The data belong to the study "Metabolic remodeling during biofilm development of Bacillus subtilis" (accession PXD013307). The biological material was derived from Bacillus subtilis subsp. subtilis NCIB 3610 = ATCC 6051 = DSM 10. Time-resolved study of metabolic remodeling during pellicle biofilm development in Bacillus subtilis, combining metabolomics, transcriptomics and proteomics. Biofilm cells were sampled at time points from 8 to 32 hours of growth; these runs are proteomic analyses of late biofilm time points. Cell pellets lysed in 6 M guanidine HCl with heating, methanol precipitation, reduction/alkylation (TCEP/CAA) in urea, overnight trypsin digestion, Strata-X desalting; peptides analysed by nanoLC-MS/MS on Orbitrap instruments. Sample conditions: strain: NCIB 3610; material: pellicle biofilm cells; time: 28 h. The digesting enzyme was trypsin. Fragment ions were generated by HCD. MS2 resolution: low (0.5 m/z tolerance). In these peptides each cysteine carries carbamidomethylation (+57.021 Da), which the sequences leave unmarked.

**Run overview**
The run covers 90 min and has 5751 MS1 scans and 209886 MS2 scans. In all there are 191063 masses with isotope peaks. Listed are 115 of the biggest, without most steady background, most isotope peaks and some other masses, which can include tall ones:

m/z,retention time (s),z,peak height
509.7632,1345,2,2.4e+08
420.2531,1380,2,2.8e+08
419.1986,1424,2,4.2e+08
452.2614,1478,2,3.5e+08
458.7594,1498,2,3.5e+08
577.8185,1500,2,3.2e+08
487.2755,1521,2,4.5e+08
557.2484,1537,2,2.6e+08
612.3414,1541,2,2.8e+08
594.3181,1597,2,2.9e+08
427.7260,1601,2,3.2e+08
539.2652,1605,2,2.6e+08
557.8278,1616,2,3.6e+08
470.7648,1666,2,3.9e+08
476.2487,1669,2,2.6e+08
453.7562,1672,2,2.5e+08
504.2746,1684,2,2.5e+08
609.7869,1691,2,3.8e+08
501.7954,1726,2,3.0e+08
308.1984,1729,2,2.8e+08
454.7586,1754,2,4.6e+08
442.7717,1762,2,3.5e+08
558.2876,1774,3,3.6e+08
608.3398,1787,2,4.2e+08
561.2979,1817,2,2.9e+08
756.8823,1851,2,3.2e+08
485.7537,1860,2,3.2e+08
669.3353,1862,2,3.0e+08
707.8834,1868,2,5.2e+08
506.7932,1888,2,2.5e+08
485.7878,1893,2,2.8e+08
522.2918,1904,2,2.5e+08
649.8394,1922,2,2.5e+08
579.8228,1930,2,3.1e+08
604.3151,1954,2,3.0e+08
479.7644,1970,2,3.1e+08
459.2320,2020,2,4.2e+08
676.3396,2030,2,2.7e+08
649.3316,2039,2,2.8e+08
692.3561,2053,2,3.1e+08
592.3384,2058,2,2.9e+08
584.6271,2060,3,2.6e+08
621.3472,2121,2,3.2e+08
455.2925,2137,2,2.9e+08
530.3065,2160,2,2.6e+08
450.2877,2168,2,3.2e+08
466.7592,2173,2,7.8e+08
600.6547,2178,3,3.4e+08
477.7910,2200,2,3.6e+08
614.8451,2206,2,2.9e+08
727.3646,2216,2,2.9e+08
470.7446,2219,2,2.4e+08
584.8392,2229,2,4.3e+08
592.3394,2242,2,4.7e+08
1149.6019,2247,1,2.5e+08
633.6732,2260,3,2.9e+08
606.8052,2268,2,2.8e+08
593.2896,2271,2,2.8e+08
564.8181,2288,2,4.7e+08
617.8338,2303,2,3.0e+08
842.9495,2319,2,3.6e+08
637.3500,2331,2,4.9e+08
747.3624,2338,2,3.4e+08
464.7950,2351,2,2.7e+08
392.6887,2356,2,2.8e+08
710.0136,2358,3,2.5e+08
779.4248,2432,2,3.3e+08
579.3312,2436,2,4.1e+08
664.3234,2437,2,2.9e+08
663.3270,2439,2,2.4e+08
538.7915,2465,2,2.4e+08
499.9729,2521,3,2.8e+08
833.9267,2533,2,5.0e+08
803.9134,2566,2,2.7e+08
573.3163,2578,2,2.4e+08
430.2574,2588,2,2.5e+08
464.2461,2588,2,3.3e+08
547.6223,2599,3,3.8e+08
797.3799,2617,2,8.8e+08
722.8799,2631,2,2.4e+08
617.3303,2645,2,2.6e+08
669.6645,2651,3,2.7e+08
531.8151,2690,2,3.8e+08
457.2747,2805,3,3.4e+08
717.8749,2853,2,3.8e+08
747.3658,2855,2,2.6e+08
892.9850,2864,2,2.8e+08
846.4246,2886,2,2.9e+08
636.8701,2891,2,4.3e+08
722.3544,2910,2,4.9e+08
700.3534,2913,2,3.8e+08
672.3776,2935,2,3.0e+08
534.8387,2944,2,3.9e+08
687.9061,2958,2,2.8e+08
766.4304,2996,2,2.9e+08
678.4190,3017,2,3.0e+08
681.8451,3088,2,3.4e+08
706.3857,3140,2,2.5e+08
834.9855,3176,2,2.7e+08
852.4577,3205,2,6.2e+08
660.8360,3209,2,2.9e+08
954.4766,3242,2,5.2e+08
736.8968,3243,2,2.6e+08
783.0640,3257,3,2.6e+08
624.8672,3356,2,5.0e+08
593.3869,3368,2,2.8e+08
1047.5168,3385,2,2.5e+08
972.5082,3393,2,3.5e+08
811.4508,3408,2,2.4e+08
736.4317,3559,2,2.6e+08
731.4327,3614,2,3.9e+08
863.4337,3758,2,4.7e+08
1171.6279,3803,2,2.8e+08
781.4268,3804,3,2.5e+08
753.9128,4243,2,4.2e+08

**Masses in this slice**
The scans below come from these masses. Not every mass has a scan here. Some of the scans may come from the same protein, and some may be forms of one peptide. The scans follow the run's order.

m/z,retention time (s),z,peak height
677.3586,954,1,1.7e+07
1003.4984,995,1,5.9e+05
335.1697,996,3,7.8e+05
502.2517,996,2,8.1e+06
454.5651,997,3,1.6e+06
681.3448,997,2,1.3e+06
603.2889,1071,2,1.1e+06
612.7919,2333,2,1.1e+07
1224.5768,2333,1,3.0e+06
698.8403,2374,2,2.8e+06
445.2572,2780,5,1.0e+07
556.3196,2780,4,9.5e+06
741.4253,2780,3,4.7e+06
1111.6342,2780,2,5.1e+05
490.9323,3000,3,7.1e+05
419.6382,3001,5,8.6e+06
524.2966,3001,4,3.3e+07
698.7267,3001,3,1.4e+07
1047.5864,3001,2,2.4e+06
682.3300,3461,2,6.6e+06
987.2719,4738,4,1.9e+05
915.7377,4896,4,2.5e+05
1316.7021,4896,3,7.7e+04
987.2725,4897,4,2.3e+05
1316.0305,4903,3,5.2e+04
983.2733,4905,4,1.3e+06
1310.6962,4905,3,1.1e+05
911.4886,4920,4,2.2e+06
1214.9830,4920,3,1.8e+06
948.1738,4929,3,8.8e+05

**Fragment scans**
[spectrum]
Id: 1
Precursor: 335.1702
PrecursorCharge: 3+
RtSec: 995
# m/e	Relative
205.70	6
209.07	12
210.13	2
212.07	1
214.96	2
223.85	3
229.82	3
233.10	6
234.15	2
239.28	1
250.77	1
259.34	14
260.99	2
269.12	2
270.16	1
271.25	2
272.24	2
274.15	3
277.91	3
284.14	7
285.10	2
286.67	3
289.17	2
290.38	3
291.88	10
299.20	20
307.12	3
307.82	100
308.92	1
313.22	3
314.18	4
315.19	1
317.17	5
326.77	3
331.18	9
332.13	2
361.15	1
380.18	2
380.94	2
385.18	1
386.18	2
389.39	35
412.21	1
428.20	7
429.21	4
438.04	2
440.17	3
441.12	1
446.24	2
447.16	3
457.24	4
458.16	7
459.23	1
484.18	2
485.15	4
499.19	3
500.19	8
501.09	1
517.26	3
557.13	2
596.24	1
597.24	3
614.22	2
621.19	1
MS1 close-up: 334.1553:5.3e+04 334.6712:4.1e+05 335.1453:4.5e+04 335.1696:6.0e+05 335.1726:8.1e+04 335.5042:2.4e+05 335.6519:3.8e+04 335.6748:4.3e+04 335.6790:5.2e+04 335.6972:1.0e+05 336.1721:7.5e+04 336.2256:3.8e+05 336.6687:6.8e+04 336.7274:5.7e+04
Plausible peptides:
* EPYPADRR (0.99)
Source protein: L-Lysine--8-amino-7-oxononanoate transaminase (bioK, P53555)
Matched peaks: 209.07: b2-H2O, 259.34: y4++, 307.82: y5++, 331.18: y2, 389.39: y6++, 500.19: y4-NH3, 501.09: y4-NH3 iso1, 517.26: y4

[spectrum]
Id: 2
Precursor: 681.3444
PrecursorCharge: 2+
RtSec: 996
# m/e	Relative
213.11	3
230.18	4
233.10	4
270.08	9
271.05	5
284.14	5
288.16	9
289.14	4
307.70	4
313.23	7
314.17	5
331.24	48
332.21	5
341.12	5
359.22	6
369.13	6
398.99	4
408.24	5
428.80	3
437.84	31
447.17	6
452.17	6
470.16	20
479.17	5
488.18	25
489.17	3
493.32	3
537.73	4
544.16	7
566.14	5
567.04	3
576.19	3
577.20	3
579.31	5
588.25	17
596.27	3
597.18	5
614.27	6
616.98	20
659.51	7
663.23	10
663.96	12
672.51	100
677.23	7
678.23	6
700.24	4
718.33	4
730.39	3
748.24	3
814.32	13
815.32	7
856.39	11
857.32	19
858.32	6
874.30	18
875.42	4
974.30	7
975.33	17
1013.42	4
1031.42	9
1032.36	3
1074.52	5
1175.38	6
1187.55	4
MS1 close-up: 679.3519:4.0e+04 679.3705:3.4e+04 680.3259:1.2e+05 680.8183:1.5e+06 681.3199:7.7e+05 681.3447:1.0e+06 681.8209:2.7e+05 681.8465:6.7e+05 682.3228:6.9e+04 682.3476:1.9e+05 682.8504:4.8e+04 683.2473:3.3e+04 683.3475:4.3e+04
Plausible peptides:
* ETKEPYPADRR (0.99)
Source protein: L-Lysine--8-amino-7-oxononanoate transaminase (bioK, P53555)
Matched peaks: 213.11: b2-H2O, 307.70: y5++, 313.23: y2-H2O, 331.24: y2 or a3, 341.12: b3-H2O, 359.22: b3, 437.84: y7++, 470.16: b4-H2O, 488.18: b4, 489.17: b4 iso1, 596.27: y5-H2O, 597.18: y5-NH3, 614.27: y5, 616.98: y10++, 672.51: precursor-H2O++, 730.39: b6-H2O, 748.24: b6, 856.39: y7-H2O, 857.32: y7-NH3, 858.32: y7-NH3 iso1, 874.30: y7, 875.42: y7 iso1, 1013.42: b9-H2O, 1031.42: b9, 1032.36: b9 iso1, 1187.55: b10

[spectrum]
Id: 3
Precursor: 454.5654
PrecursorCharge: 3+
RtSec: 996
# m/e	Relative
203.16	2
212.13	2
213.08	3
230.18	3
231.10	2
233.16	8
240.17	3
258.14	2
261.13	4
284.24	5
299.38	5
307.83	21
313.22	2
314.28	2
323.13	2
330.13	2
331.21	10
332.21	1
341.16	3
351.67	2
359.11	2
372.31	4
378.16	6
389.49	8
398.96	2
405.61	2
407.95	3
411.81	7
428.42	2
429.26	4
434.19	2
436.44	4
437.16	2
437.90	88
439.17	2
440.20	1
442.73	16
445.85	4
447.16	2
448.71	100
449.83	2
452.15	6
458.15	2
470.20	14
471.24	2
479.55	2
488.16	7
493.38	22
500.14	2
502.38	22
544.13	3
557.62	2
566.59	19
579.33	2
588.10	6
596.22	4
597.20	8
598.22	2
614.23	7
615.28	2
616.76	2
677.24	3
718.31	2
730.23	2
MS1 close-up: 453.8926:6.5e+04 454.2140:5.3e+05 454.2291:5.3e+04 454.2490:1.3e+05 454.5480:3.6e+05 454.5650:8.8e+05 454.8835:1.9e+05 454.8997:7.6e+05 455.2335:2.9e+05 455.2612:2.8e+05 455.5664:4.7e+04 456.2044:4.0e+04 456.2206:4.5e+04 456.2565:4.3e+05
Same neutral mass as scan 2, in a different charge state and at about the same time. Recurring here: that scan's b3, b4, y5, y5++ and y7++.
Plausible peptides:
* ETKEPYPADRR (0.99)
Source protein: L-Lysine--8-amino-7-oxononanoate transaminase (bioK, P53555)
Matched peaks: 307.83: y5++, 331.21: y2, 359.11: b3, 437.90: y7++, 448.71: precursor-H2O+++, 470.20: b4-H2O, 471.24: b4-H2O iso1, 488.16: b4, 493.38: y8-H2O++, 502.38: y8++, 566.59: y9++, 614.23: y5, 615.28: y5 iso1

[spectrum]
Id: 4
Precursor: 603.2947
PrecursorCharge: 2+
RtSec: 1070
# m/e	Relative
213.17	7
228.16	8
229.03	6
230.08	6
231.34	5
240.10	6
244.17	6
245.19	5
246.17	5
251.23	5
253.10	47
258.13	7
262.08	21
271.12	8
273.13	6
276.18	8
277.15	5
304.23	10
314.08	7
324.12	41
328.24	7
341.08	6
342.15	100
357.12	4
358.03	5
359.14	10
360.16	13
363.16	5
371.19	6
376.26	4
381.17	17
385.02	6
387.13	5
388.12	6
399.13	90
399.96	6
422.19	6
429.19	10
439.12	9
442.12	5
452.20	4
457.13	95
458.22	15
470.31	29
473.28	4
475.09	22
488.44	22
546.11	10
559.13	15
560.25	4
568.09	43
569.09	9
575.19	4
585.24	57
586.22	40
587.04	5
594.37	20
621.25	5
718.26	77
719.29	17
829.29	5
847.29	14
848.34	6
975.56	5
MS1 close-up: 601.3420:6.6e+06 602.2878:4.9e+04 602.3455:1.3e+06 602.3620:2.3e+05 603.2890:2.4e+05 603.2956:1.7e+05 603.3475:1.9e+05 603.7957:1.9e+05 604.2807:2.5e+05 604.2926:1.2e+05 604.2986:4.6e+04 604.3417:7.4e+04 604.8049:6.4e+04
Against scan 2, this peptide measures about 156.10 Da lighter. Shared peaks include scan 2's b3. Shifted by that mass, divided by the ion's charge: scan 2's y5 to 458.22 (y4 here), y7 to 718.26 (y6 here), y7++ to 360.16 (y6++ here).
Plausible peptides:
* ETKEPYPADR (0.98)
Source protein: L-Lysine--8-amino-7-oxononanoate transaminase (bioK, P53555)
Matched peaks: 213.17: b2-H2O, 273.13: y2-NH3, 341.08: b3-H2O, 342.15: b3-NH3, 359.14: b3, 360.16: y6++, 458.22: y4, 470.31: b4-H2O, 488.44: y8++, 585.24: b5, 594.37: precursor-H2O++, 621.25: y5, 718.26: y6, 719.29: y6 iso1, 829.29: y7-H2O, 847.29: y7, 848.34: y7 iso1, 975.56: y8

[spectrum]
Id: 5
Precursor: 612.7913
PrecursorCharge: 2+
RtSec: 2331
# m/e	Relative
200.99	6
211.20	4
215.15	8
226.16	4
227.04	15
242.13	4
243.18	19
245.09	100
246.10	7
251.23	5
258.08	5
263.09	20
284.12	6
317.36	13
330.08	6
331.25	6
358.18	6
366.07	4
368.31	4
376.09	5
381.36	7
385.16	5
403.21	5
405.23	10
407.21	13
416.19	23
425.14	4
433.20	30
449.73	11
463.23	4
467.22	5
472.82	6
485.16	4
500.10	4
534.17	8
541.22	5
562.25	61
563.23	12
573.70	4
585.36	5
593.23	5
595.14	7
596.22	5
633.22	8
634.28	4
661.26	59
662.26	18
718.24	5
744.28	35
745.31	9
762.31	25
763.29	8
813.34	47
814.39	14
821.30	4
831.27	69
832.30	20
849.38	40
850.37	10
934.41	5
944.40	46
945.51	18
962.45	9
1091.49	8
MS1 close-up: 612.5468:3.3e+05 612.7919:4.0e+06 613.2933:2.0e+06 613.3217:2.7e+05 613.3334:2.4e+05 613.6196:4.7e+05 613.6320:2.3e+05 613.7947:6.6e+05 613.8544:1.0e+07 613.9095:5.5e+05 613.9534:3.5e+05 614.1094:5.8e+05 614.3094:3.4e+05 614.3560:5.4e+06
Plausible peptides:
* [Gln->pyro-Glu]-QAIHEVTSLED (0.99)
Source protein: L-Lysine--8-amino-7-oxononanoate transaminase (bioK, P53555)
Matched peaks: 245.09: y2-H2O, 263.09: y2, 358.18: y3-H2O, 376.09: y3, 405.23: a4, 416.19: b4-NH3, 433.20: b4, 463.23: y4, 562.25: b5, 563.23: b5 iso1, 661.26: b6, 662.26: b6 iso1, 744.28: b7-H2O, 762.31: b7, 763.29: b7 iso1, 849.38: b8, 850.37: b8 iso1, 944.40: b9-H2O, 945.51: b9-H2O iso1, 962.45: b9, 1091.49: b10

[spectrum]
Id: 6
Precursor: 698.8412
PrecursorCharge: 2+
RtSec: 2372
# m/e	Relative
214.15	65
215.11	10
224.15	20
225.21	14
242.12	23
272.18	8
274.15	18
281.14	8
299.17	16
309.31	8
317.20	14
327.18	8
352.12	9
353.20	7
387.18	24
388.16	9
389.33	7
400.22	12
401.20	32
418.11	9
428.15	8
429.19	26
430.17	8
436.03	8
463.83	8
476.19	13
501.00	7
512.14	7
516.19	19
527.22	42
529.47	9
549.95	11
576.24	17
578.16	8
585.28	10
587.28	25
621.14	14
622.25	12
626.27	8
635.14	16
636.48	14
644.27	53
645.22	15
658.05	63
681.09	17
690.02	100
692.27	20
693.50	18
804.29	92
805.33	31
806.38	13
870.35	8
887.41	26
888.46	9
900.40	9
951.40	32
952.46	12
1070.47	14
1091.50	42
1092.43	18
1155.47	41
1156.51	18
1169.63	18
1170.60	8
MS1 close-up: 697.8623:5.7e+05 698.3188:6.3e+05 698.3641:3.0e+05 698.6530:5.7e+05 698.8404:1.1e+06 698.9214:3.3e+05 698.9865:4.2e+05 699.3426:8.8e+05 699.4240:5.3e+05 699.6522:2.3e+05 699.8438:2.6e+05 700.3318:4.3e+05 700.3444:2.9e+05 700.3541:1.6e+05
Plausible peptides:
* QLGFM[Oxidation]CGAELVR (0.99)
Source protein: L-Lysine--8-amino-7-oxononanoate transaminase (bioK, P53555)
Matched peaks: 214.15: a2, 224.15: b2-H2O, 242.12: b2, 274.15: y2, 281.14: b3-H2O, 299.17: b3, 387.18: y3, 388.16: y3 iso1, 418.11: a4, 428.15: b4-H2O, 429.19: b4-NH3, 430.17: b4-NH3 iso1, 476.19: y8++, 516.19: y4, 549.95: y9++, 576.24: b5-NH3, 578.16: y10++, 587.28: y5, 626.27: y6-H2O, 644.27: y6, 645.22: y6 iso1, 690.02: precursor-H2O++, 804.29: y7, 805.33: y7 iso1, 951.40: y8, 952.46: y8 iso1, 1155.47: y10, 1156.51: y10 iso1

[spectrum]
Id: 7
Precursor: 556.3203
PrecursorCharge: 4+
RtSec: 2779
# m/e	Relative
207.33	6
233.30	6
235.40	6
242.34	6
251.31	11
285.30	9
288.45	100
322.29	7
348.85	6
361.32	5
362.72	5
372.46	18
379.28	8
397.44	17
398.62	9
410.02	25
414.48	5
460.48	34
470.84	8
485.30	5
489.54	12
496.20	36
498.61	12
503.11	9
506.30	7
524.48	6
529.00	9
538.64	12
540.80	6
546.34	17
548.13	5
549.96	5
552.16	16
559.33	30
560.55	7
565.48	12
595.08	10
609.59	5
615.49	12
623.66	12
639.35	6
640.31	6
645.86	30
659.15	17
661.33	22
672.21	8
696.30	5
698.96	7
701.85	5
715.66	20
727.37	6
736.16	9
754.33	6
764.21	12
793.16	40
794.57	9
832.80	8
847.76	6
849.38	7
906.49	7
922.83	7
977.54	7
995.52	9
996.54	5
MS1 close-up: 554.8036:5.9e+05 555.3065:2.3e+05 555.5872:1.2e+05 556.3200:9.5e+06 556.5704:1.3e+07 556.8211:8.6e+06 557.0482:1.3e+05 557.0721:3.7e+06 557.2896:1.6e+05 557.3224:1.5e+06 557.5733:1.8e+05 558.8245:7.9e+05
Plausible peptides:
* KLHFLLQDLHALPHVGDIR (0.99)
Source protein: L-Lysine--8-amino-7-oxononanoate transaminase (bioK, P53555)
Matched peaks: 242.34: b2, 288.45: y2, 348.85: y6++, 361.32: b3-H2O, 372.46: y10+++, 379.28: b3, 397.44: y7++, 410.02: y11+++ or b10-H2O+++, 460.48: y4, 489.54: y9++, 498.61: b8++, 529.00: y14+++, 552.16: precursor-H2O++++, 559.33: y5, 623.66: b10++, 639.35: b5, 645.86: b17+++, 659.15: b11++, 661.33: y17+++, 672.21: y12++, 715.66: b12++, 736.16: y13++, 764.21: b13++, 832.80: b14++, 906.49: y8, 922.83: y16++, 995.52: b8, 996.54: b8 iso1

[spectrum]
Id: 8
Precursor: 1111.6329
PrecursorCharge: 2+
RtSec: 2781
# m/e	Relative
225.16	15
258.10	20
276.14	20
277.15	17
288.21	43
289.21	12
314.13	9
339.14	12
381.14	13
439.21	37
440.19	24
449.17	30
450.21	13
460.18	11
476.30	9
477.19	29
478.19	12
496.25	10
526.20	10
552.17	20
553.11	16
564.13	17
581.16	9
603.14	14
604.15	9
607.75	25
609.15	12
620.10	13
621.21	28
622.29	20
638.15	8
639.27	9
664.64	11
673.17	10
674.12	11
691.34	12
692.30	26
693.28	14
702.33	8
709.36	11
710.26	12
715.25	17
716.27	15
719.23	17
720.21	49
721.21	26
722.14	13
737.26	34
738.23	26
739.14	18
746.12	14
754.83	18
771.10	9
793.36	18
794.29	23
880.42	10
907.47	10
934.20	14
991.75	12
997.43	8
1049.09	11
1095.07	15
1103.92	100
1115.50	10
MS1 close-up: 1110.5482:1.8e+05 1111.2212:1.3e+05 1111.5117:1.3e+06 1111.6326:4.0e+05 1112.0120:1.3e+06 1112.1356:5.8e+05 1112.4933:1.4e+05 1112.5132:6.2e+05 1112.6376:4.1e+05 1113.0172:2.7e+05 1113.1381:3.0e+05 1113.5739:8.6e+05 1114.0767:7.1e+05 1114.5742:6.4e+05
Same neutral mass as scan 7, at another charge and at about the same time. Shared peaks include scan 7's b5, y2 and y4.
Plausible peptides:
* KLHFLLQDLHALPHVGDIR (0.90)
Source protein: L-Lysine--8-amino-7-oxononanoate transaminase (bioK, P53555)
Matched peaks: 225.16: b2-NH3, 288.21: y2, 460.18: y4, 526.20: b4, 639.27: b5, 793.36: y7, 880.42: b7

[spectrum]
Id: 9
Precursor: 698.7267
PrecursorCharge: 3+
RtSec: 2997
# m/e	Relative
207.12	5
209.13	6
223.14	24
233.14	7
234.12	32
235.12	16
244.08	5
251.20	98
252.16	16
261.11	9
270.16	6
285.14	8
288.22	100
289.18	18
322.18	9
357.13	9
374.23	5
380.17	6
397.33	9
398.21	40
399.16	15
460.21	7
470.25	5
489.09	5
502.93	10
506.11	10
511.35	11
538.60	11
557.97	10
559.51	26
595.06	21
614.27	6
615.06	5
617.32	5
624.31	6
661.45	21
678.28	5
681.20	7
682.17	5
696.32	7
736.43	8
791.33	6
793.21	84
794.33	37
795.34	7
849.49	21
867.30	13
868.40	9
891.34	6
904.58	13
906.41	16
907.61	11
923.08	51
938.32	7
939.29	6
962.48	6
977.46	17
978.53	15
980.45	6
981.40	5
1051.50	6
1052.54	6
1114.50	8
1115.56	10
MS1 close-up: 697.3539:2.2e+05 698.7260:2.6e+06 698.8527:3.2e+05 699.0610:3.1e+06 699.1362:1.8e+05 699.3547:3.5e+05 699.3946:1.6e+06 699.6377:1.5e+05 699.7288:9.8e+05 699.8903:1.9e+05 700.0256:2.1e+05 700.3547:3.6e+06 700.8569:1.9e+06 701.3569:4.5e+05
Against scan 8, the neutral mass is about 128.09 Da lighter. Recurring here: that scan's y2 and y4. Shifted by that mass: that scan's b4 to 398.21 (b3 here), b5 to 511.35 (b4 here).
Plausible peptides:
* LHFLLQDLHALPHVGDIR (0.99)
Source protein: L-Lysine--8-amino-7-oxononanoate transaminase (bioK, P53555)
Matched peaks: 223.14: a2, 233.14: b2-H2O, 251.20: b2, 270.16: y2-H2O, 288.22: y2, 380.17: b3-H2O, 397.33: y7++ or b10+++, 398.21: b3, 399.16: b3 iso1, 460.21: y4, 511.35: b4, 557.97: y10++, 559.51: b9++ or y5, 595.06: b10++, 614.27: y11++, 624.31: b5, 678.28: y6-H2O, 696.32: y6, 867.30: b7, 906.41: y8, 962.48: b8-H2O, 977.46: y9, 980.45: b8, 1114.50: y10

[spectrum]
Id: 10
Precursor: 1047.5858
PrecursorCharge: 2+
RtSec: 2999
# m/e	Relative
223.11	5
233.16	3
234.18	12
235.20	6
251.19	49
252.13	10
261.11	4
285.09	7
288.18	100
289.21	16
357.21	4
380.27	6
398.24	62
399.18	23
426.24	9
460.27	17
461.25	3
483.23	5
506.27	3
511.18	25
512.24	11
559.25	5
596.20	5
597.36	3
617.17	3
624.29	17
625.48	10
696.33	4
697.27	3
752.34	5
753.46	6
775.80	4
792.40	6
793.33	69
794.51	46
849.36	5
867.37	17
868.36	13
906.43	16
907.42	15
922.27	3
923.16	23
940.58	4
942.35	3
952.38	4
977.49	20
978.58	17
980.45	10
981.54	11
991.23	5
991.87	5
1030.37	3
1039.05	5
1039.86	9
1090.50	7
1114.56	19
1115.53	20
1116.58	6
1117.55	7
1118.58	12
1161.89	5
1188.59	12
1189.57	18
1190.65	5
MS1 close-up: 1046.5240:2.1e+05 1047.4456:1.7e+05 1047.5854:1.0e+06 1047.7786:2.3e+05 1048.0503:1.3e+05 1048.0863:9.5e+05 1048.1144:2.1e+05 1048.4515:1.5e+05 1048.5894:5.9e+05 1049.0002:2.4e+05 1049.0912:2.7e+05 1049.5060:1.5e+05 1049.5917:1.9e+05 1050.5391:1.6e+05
Same neutral mass as scan 9, at another charge and at about the same time. Recurring here: scan 9's b7, b8, y2, y4, y6, y8, y9 and y10.
Plausible peptides:
* LHFLLQDLHALPHVGDIR (0.99)
Source protein: L-Lysine--8-amino-7-oxononanoate transaminase (bioK, P53555)
Matched peaks: 223.11: a2, 233.16: b2-H2O, 251.19: b2, 288.18: y2, 380.27: b3-H2O, 398.24: b3, 399.18: b3 iso1, 460.27: y4, 461.25: y4 iso1, 483.23: a4, 511.18: b4, 512.24: b4 iso1, 559.25: y5, 624.29: b5, 696.33: y6, 752.34: b6, 792.40: y14++, 793.33: y7, 794.51: y7 iso1, 849.36: b7-H2O, 867.37: b7, 906.43: y8, 977.49: y9, 980.45: b8, 991.23: y17++, 1114.56: y10, 1117.55: b9, 1188.59: b10

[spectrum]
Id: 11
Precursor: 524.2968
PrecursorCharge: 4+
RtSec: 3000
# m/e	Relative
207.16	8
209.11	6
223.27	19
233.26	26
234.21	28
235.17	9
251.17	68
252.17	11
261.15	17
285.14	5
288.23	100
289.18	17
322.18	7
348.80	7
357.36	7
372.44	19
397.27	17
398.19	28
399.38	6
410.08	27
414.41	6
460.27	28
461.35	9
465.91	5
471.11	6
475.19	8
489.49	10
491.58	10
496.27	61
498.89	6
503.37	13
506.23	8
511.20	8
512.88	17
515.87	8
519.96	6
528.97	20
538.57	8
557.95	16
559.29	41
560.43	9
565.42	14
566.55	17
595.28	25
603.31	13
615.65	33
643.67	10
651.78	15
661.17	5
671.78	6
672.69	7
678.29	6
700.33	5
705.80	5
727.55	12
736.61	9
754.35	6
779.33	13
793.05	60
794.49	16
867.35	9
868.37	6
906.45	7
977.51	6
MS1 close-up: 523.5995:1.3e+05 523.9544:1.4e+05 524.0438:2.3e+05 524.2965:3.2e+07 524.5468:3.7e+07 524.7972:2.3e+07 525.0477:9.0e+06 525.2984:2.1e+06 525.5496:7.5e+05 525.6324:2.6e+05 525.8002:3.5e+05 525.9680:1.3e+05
The same neutral mass as scan 9, at another charge and at about the same time. Shared peaks include scan 9's b4, b7, b10++, y2, y4, y8, y9 and y10++.
Plausible peptides:
* LHFLLQDLHALPHVGDIR (0.99)
Source protein: L-Lysine--8-amino-7-oxononanoate transaminase (bioK, P53555)
Matched peaks: 251.17: b2, 288.23: y2, 348.80: y6++, 372.44: y10+++, 397.27: y7++ or b10+++, 398.19: b3, 399.38: b3 iso1, 410.08: y11+++, 460.27: y4, 461.35: y4 iso1, 489.49: y9++, 511.20: b4, 512.88: b13+++, 528.97: y14+++, 557.95: y10++, 559.29: y5, 560.43: y5 iso1, 566.55: y15+++, 595.28: b10++, 603.31: b16+++, 615.65: y16+++, 671.78: y12++, 678.29: y6-H2O, 867.35: b7, 868.37: b7 iso1, 906.45: y8, 977.51: y9

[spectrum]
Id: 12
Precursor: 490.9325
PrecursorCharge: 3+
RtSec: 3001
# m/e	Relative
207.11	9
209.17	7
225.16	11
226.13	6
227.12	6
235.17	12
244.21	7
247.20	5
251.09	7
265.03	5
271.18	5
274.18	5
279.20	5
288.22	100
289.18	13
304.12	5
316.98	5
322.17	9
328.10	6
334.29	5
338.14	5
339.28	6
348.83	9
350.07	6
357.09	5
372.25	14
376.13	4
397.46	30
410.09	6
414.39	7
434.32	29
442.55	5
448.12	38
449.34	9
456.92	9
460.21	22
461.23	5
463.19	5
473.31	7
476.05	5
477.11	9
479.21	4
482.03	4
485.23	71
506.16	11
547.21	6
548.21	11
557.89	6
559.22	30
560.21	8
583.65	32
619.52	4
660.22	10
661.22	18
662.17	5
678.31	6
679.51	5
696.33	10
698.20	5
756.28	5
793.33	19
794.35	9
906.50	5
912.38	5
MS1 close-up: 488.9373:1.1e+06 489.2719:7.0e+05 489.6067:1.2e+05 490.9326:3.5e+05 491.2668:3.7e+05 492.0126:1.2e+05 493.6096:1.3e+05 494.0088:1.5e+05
Relative to scan 10, the neutral mass is about 623.38 Da lighter. The two peak together, so the shorter may have broken off the longer in the ion source. The peaks in common include that scan's y2, y4, y5, y6, y7 and y8. Shifted by that mass: scan 10's b7 to 244.21 (b2 here), b8 to 357.09 (b3 here).
Plausible peptides:
* QDLHALPHVGDIR (0.99)
Source protein: L-Lysine--8-amino-7-oxononanoate transaminase (bioK, P53555)
Matched peaks: 244.21: b2, 288.22: y2, 348.83: y6++, 357.09: b3, 372.25: y10+++, 397.46: y7++, 456.92: b8++, 460.21: y4, 461.23: y4 iso1, 477.11: b4-NH3, 485.23: precursor-H2O+++, 506.16: b9++, 547.21: b5-H2O, 548.21: b5-NH3, 557.89: y10++, 559.22: y5, 560.21: y5 iso1, 583.65: b11-H2O++ or b11-NH3++, 660.22: b6-H2O, 678.31: b6, 696.33: y6, 793.33: y7, 794.35: y7 iso1, 906.50: y8, 912.38: b8

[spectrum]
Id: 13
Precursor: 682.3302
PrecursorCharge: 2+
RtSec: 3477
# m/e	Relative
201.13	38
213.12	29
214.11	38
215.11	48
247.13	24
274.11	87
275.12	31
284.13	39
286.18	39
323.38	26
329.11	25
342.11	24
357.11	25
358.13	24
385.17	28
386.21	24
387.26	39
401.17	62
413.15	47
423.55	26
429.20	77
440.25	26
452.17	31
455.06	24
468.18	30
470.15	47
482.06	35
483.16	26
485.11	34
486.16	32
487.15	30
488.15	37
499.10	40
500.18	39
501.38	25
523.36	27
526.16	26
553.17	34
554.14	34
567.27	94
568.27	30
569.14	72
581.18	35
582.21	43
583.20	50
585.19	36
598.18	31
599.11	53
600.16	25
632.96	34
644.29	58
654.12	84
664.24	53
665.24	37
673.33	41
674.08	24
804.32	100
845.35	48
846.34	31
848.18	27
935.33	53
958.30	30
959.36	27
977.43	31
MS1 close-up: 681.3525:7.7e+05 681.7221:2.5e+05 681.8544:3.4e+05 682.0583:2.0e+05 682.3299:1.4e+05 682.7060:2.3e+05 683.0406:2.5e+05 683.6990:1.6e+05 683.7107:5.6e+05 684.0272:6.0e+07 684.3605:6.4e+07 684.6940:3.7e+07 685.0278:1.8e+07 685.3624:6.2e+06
Relative to scan 6, the neutral mass is about 33.02 Da lighter. Recurring here: that scan's y2, y3, y6 and y7.
Plausible peptides:
* [Gln->pyro-Glu]-QLGFMCGAELVR (0.99)
Source protein: L-Lysine--8-amino-7-oxononanoate transaminase (bioK, P53555)
Matched peaks: 274.11: y2, 387.26: y3, 429.20: b4, 468.18: y8++, 644.29: y6, 673.33: precursor-H2O++, 804.32: y7, 848.18: b8, 935.33: y8

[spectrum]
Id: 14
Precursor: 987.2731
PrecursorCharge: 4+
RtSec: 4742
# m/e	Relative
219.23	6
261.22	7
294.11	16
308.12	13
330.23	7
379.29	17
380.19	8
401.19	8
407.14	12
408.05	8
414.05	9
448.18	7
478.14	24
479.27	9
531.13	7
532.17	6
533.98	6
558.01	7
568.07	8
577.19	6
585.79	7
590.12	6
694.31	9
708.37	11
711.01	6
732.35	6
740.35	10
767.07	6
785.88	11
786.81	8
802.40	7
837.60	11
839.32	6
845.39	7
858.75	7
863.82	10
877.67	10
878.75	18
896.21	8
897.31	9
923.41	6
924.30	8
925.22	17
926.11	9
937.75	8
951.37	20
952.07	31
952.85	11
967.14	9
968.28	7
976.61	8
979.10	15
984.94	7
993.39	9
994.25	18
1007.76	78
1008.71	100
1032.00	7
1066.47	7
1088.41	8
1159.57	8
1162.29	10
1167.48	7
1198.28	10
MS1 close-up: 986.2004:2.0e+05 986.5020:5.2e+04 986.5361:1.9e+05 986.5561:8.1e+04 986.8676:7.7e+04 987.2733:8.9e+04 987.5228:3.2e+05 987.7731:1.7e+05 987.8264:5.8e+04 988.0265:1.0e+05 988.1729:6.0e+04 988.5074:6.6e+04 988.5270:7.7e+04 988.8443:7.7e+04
Plausible peptides:
* MRELGMLTRPLGDVIAFLPPLASTAEELSEMVAIM[Oxidation]K (0.90)
Source protein: L-Lysine--8-amino-7-oxononanoate transaminase (bioK, P53555)
Matched peaks: 294.11: y2, 407.14: y3, 478.14: y4, 479.27: y4 iso1, 577.19: y5, 708.37: y6, 785.88: b14++, 837.60: y7, 877.67: b16++, 924.30: y8, 951.37: b17++, 967.14: y18++, 1007.76: b18++, 1088.41: b9

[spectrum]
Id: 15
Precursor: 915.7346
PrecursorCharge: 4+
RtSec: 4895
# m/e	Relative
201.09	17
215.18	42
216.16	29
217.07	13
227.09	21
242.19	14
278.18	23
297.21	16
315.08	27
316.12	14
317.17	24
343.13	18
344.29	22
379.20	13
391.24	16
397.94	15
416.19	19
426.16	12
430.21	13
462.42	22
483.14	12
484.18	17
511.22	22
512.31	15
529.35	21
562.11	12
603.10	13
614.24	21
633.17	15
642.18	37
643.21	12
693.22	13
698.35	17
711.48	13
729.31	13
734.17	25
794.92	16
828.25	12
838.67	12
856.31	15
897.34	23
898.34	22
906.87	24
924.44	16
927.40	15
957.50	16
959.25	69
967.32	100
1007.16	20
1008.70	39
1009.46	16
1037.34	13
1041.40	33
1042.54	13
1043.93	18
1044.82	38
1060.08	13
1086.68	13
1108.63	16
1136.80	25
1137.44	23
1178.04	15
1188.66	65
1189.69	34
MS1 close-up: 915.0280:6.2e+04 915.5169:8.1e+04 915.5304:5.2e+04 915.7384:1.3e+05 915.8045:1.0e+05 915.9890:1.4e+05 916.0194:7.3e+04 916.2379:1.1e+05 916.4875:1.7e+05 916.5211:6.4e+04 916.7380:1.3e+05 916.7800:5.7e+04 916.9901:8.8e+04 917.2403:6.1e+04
Plausible peptides:
* ELGMLTRPLGDVIAFLPPLASTAEELSEM[Oxidation]VAIMK picked at isotope +1 (0.75)
Source protein: L-Lysine--8-amino-7-oxononanoate transaminase (bioK, P53555), if the peptide is right
Matched peaks: 215.18: a2, 278.18: y2, 391.24: y3, 462.42: y4, 642.18: b12++, 698.35: b13++, 734.17: b14++, 924.44: y8, 967.32: y18++, 1008.70: b19-H2O++

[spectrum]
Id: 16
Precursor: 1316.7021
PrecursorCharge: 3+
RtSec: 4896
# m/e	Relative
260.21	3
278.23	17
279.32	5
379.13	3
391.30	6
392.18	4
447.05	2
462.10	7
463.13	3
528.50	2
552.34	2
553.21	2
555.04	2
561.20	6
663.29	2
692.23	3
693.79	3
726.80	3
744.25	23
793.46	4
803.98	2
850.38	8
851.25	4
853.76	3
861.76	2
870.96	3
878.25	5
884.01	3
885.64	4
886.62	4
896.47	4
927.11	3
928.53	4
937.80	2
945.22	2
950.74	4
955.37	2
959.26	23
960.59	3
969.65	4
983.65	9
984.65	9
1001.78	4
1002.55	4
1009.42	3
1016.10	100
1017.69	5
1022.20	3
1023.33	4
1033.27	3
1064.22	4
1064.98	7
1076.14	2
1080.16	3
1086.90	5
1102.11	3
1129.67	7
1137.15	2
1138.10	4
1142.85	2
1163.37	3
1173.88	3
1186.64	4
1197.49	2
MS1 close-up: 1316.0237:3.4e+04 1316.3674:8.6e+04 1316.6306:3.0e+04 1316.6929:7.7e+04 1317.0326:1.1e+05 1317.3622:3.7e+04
Plausible peptides:
* M[Oxidation]RELGMLTRPLGDVIAFLPPLASTAEELSEMVAIMK picked at isotope +2 (0.50)
* MRELGM[Oxidation]LTRPLGDVIAFLPPLASTAEELSEMVAIMK picked at isotope +2 (0.40)
Source protein: L-Lysine--8-amino-7-oxononanoate transaminase (bioK, P53555)
Matched peaks, assuming the first: 278.23: y2, 391.30: y3, 462.10: y4, 463.13: y4 iso1, 561.20: y5, 692.23: y6, 744.25: b13++, 850.38: b15++, 959.26: y18++ or b17++, 1064.22: b19++

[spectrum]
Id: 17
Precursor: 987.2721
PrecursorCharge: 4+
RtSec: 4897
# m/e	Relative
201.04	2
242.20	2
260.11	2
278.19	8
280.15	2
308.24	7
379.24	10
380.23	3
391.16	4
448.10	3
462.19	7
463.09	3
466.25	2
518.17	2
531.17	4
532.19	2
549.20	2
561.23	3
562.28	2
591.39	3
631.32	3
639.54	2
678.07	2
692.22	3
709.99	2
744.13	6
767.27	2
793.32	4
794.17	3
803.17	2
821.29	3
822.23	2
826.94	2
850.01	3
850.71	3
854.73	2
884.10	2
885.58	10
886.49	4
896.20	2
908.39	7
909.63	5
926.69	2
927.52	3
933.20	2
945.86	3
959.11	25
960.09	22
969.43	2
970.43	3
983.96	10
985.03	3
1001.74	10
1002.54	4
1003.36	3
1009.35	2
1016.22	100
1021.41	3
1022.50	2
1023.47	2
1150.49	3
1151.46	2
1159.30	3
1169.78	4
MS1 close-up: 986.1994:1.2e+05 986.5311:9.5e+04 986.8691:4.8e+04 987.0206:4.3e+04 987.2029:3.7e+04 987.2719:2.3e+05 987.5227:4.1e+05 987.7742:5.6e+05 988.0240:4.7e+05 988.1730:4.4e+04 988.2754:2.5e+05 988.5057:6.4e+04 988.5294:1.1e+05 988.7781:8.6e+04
Plausible peptides:
* M[Oxidation]RELGMLTRPLGDVIAFLPPLASTAEELSEMVAIMK (0.50)
* MRELGM[Oxidation]LTRPLGDVIAFLPPLASTAEELSEMVAIMK (0.35)
Source protein: L-Lysine--8-amino-7-oxononanoate transaminase (bioK, P53555)
Matched peaks, assuming the first: 278.19: y2, 391.16: y3, 462.19: y4, 463.09: y4 iso1, 518.17: a4, 561.23: y5, 692.22: y6, 793.32: b14++, 821.29: y7, 822.23: y7 iso1, 850.01: b15++, 885.58: b16++, 908.39: y8, 959.11: y18++ or b17++, 1021.41: y9, 1022.50: y9 iso1, 1150.49: y10, 1151.46: y10 iso1

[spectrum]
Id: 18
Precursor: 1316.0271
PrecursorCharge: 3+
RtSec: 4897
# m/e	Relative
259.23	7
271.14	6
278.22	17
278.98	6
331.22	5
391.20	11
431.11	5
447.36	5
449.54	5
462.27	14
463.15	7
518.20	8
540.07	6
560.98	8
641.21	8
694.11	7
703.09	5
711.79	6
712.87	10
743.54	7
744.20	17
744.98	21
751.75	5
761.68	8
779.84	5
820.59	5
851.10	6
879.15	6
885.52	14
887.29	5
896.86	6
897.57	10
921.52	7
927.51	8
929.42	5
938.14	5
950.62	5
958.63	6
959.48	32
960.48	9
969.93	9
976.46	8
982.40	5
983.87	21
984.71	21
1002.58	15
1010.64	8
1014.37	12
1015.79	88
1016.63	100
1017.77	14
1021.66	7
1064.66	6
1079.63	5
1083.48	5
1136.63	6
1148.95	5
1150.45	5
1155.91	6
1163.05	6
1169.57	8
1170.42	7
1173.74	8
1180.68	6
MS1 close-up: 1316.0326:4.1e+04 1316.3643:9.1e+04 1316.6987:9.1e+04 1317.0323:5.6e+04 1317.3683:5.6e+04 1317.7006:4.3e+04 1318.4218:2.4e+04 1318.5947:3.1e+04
Plausible peptides:
* MRELGM[Oxidation]LTRPLGDVIAFLPPLASTAEELSEMVAIMK (0.65)
* M[Oxidation]RELGMLTRPLGDVIAFLPPLASTAEELSEMVAIMK (0.25)
Source protein: L-Lysine--8-amino-7-oxononanoate transaminase (bioK, P53555)
Matched peaks, assuming the first: 271.14: b2-NH3, 278.22: y2, 391.20: y3, 462.27: y4, 744.20: b13++, 885.52: b16++, 959.48: y18++ or b17++, 1015.79: y19++ or b18++, 1021.66: y9, 1150.45: y10, 1169.57: b21++

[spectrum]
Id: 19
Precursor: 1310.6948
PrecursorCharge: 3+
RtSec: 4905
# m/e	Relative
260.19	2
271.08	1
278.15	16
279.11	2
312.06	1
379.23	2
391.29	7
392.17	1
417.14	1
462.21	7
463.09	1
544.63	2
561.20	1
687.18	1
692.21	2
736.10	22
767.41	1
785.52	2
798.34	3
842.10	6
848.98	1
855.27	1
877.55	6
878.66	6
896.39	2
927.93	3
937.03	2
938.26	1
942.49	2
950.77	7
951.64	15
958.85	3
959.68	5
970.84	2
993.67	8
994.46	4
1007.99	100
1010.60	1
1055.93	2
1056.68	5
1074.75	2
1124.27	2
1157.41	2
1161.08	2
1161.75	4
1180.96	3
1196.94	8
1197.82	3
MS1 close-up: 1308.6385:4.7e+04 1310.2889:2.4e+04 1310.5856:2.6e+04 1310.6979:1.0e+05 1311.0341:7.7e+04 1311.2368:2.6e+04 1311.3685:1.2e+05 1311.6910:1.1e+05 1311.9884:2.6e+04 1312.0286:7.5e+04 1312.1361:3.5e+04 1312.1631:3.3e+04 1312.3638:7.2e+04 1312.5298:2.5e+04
Compared with scan 14, this peptide measures about 16.00 Da lighter. Shared peaks include scan 14's b14++, b16++ and b18++. Moved by the same mass, divided by the ion's charge: that scan's y2 to 278.15, y3 to 391.29, y4 to 462.21, y6 to 692.21, y18++ to 958.85.
Plausible peptides:
* MRELGMLTRPLGDVIAFLPPLASTAEELSEMVAIMK (0.90)
Source protein: L-Lysine--8-amino-7-oxononanoate transaminase (bioK, P53555)
Matched peaks: 278.15: y2, 391.29: y3, 392.17: y3 iso1, 462.21: y4, 463.09: y4 iso1, 692.21: y6, 736.10: b13++, 785.52: b14++, 842.10: b15++, 877.55: b16++, 958.85: y18++, 1007.99: b18++, 1055.93: b19++, 1161.08: b21++, 1196.94: b22++

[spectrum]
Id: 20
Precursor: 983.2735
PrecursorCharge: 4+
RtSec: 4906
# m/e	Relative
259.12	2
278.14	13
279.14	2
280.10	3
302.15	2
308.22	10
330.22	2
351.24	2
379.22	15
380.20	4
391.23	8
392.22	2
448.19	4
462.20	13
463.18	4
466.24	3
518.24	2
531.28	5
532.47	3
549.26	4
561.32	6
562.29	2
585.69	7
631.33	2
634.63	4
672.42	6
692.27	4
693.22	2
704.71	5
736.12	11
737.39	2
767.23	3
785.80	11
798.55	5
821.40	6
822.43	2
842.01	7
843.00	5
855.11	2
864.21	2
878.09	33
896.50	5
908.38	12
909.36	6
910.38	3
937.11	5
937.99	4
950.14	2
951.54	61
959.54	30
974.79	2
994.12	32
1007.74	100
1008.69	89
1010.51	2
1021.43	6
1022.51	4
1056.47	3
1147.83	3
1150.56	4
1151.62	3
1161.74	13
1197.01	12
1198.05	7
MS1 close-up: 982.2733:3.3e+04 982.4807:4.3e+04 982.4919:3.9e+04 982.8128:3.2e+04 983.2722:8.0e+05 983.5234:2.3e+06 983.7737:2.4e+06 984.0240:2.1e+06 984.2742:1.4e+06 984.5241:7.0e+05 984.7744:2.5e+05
Same neutral mass as scan 19, at another charge and at about the same time. Recurring here: scan 19's b14++, b15++, b18++, b22++, y2, y3, y4 and y6.
Plausible peptides:
* MRELGMLTRPLGDVIAFLPPLASTAEELSEMVAIMK (0.99)
Source protein: L-Lysine--8-amino-7-oxononanoate transaminase (bioK, P53555)
Matched peaks: 278.14: y2, 391.23: y3, 392.22: y3 iso1, 462.20: y4, 463.18: y4 iso1, 561.32: y5, 562.29: y5 iso1, 692.27: y6, 693.22: y6 iso1, 736.12: b13++, 785.80: b14++, 821.40: y7, 822.43: y7 iso1, 842.01: b15++, 908.38: y8, 909.36: y8 iso1, 1007.74: b18++, 1021.43: y9, 1022.51: y9 iso1, 1150.56: y10, 1197.01: b22++

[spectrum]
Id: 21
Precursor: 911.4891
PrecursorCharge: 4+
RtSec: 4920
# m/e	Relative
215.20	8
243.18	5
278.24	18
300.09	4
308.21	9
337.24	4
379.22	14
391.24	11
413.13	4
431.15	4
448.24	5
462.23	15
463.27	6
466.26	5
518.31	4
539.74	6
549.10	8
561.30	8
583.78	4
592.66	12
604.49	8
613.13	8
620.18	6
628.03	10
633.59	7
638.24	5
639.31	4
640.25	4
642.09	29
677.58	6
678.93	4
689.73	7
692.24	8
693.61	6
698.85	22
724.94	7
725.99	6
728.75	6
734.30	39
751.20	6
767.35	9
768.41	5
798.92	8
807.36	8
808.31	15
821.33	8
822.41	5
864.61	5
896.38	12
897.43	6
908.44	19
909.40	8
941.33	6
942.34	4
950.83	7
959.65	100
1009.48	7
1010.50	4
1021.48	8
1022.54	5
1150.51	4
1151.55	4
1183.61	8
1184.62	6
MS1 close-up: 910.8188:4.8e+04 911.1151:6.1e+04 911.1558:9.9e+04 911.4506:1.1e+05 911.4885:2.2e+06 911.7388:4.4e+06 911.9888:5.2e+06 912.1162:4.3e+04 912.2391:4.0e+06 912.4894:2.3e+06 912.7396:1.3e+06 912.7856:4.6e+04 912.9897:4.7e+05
Against scan 19, the neutral mass is about 287.14 Da lighter. The peaks in common include that scan's y2, y3 and y4. Shifted by that mass, divided by the ion's charge: scan 19's b13++ to 592.66 (b11++ here), b14++ to 642.09 (b12++ here), b15++ to 698.85 (b13++ here), b16++ to 734.30 (b14++ here).
Plausible peptides:
* ELGMLTRPLGDVIAFLPPLASTAEELSEMVAIMK (0.99)
Source protein: L-Lysine--8-amino-7-oxononanoate transaminase (bioK, P53555)
Matched peaks: 215.20: a2, 243.18: b2, 278.24: y2, 300.09: b3, 391.24: y3, 413.13: b4-H2O, 431.15: b4, 462.23: y4, 463.27: y4 iso1, 561.30: y5, 592.66: b11++, 640.25: y11++, 642.09: b12++, 698.85: b13++, 734.30: b14++, 807.36: b15++, 821.33: y7, 822.41: y7 iso1, 908.44: y8, 909.40: y8 iso1, 1021.48: y9, 1022.54: y9 iso1, 1150.51: y10, 1183.61: b11, 1184.62: b11 iso1

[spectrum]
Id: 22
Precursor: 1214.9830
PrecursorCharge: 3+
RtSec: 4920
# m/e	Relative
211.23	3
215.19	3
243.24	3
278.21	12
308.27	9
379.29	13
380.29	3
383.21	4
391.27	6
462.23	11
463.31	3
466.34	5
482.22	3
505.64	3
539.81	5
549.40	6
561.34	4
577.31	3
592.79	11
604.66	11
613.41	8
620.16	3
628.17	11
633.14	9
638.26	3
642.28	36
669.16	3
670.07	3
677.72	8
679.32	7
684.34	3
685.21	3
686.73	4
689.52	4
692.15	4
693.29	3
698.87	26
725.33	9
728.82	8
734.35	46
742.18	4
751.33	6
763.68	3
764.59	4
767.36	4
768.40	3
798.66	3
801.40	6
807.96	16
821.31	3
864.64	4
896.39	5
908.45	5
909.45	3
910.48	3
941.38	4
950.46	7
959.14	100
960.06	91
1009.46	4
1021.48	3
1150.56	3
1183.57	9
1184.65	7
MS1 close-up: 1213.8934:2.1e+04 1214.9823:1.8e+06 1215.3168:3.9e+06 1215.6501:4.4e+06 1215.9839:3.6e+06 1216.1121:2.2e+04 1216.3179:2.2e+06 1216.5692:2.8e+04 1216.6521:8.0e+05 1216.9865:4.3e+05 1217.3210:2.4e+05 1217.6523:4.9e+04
The same neutral mass as scan 21, at another charge and at about the same time. Recurring here: scan 21's y2, y3, y4, y5, y7, y8, y9 and y10.
Plausible peptides:
* ELGMLTRPLGDVIAFLPPLASTAEELSEMVAIMK (0.99)
Source protein: L-Lysine--8-amino-7-oxononanoate transaminase (bioK, P53555)
Matched peaks: 215.19: a2, 243.24: b2, 278.21: y2, 391.27: y3, 462.23: y4, 463.31: y4 iso1, 561.34: y5, 592.79: b11++, 642.28: b12++, 698.87: b13++, 734.35: b14++, 801.40: b7, 821.31: y7, 908.45: y8, 909.45: y8 iso1, 910.48: y17++, 959.14: y18++, 1021.48: y9, 1150.56: y10, 1183.57: b11, 1184.65: b11 iso1

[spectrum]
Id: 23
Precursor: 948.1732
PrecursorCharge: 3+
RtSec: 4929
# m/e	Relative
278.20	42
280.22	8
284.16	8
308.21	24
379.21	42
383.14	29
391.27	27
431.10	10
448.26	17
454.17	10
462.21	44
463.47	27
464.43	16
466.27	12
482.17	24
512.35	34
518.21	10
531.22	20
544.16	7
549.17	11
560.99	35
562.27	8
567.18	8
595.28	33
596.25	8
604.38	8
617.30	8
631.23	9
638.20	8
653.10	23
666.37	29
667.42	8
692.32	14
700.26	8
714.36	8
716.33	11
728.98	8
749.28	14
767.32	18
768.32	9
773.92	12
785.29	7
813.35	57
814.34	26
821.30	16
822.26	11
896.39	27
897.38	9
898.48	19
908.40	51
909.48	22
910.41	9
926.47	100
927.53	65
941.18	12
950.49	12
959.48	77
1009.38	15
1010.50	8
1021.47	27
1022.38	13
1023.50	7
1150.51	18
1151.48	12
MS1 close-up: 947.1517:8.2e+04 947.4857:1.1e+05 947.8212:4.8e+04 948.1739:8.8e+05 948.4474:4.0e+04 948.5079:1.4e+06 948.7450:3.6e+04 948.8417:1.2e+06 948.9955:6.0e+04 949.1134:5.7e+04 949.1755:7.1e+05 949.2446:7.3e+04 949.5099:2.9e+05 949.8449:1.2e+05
Compared with scan 22, this peptide measures about 800.43 Da lighter. Recurring here: that scan's y2, y3, y4, y7, y8, y9 and y10. Shifted by that mass: scan 22's b11 to 383.14 (b4 here).
Plausible peptides:
* PLGDVIAFLPPLASTAEELSEMVAIMK (0.99)
Source protein: L-Lysine--8-amino-7-oxononanoate transaminase (bioK, P53555)
Matched peaks: 278.20: y2, 383.14: b4, 391.27: y3, 454.17: a5, 462.21: y4, 482.17: b5, 512.35: b10++, 544.16: y5-NH3, 560.99: b11++, 595.28: b6, 596.25: b6 iso1, 617.30: b12++, 653.10: b13++, 666.37: b7, 667.42: b7 iso1, 692.32: y6, 813.35: b8, 814.34: b8 iso1, 821.30: y7, 898.48: a9, 908.40: y8, 909.48: y8 iso1, 926.47: b9, 927.53: b9 iso1, 959.48: y18++ or b19-H2O++, 1021.47: y9, 1022.38: y9 iso1, 1023.50: b10, 1150.51: y10, 1151.48: y10 iso1

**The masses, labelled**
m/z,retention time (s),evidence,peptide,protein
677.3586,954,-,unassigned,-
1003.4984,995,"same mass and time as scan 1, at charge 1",EPYPADRR,bioK
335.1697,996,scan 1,EPYPADRR,bioK
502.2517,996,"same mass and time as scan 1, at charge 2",EPYPADRR,bioK
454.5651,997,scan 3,ETKEPYPADRR,bioK
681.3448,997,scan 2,ETKEPYPADRR,bioK
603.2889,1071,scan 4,ETKEPYPADR,bioK
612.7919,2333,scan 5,[Gln->pyro-Glu]-QAIHEVTSLED,bioK
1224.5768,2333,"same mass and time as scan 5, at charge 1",[Gln->pyro-Glu]-QAIHEVTSLED,bioK
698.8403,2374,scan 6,QLGFM[Oxidation]CGAELVR,bioK
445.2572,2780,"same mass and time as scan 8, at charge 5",KLHFLLQDLHALPHVGDIR,bioK
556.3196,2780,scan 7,KLHFLLQDLHALPHVGDIR,bioK
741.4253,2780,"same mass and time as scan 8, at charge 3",KLHFLLQDLHALPHVGDIR,bioK
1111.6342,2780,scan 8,KLHFLLQDLHALPHVGDIR,bioK
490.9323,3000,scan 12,QDLHALPHVGDIR,bioK
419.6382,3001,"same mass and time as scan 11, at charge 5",LHFLLQDLHALPHVGDIR,bioK
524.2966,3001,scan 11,LHFLLQDLHALPHVGDIR,bioK
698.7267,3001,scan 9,LHFLLQDLHALPHVGDIR,bioK
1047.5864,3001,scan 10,LHFLLQDLHALPHVGDIR,bioK
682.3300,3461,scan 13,[Gln->pyro-Glu]-QLGFMCGAELVR,bioK
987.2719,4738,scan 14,MRELGMLTRPLGDVIAFLPPLASTAEELSEMVAIM[Oxidation]K,bioK
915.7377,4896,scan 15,ELGMLTRPLGDVIAFLPPLASTAEELSEM[Oxidation]VAIMK picked at isotope +1 (uncertain),"bioK, if the peptide is right"
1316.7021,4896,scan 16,M[Oxidation]RELGMLTRPLGDVIAFLPPLASTAEELSEMVAIMK picked at isotope +2 (site uncertain),bioK
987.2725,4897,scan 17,M[Oxidation]RELGMLTRPLGDVIAFLPPLASTAEELSEMVAIMK (site uncertain),bioK
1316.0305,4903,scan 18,MRELGM[Oxidation]LTRPLGDVIAFLPPLASTAEELSEMVAIMK (site uncertain),bioK
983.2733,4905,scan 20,MRELGMLTRPLGDVIAFLPPLASTAEELSEMVAIMK,bioK
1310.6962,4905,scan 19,MRELGMLTRPLGDVIAFLPPLASTAEELSEMVAIMK,bioK
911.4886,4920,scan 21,ELGMLTRPLGDVIAFLPPLASTAEELSEMVAIMK,bioK
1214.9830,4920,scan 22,ELGMLTRPLGDVIAFLPPLASTAEELSEMVAIMK,bioK
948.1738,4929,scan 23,PLGDVIAFLPPLASTAEELSEMVAIMK,bioK

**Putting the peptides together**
- Scans 1, 2, 3, 4, 5, 6, 7, 8, 9, 10, 11, 12, 13, 14, 16, 17, 18, 19, 20, 21, 22 and 23: 11 peptides of L-Lysine--8-amino-7-oxononanoate transaminase (bioK, P53555). These scans cover residues 350-380, 383-393 and 402-448 of its 448 residues. Scan 15 may belong here too.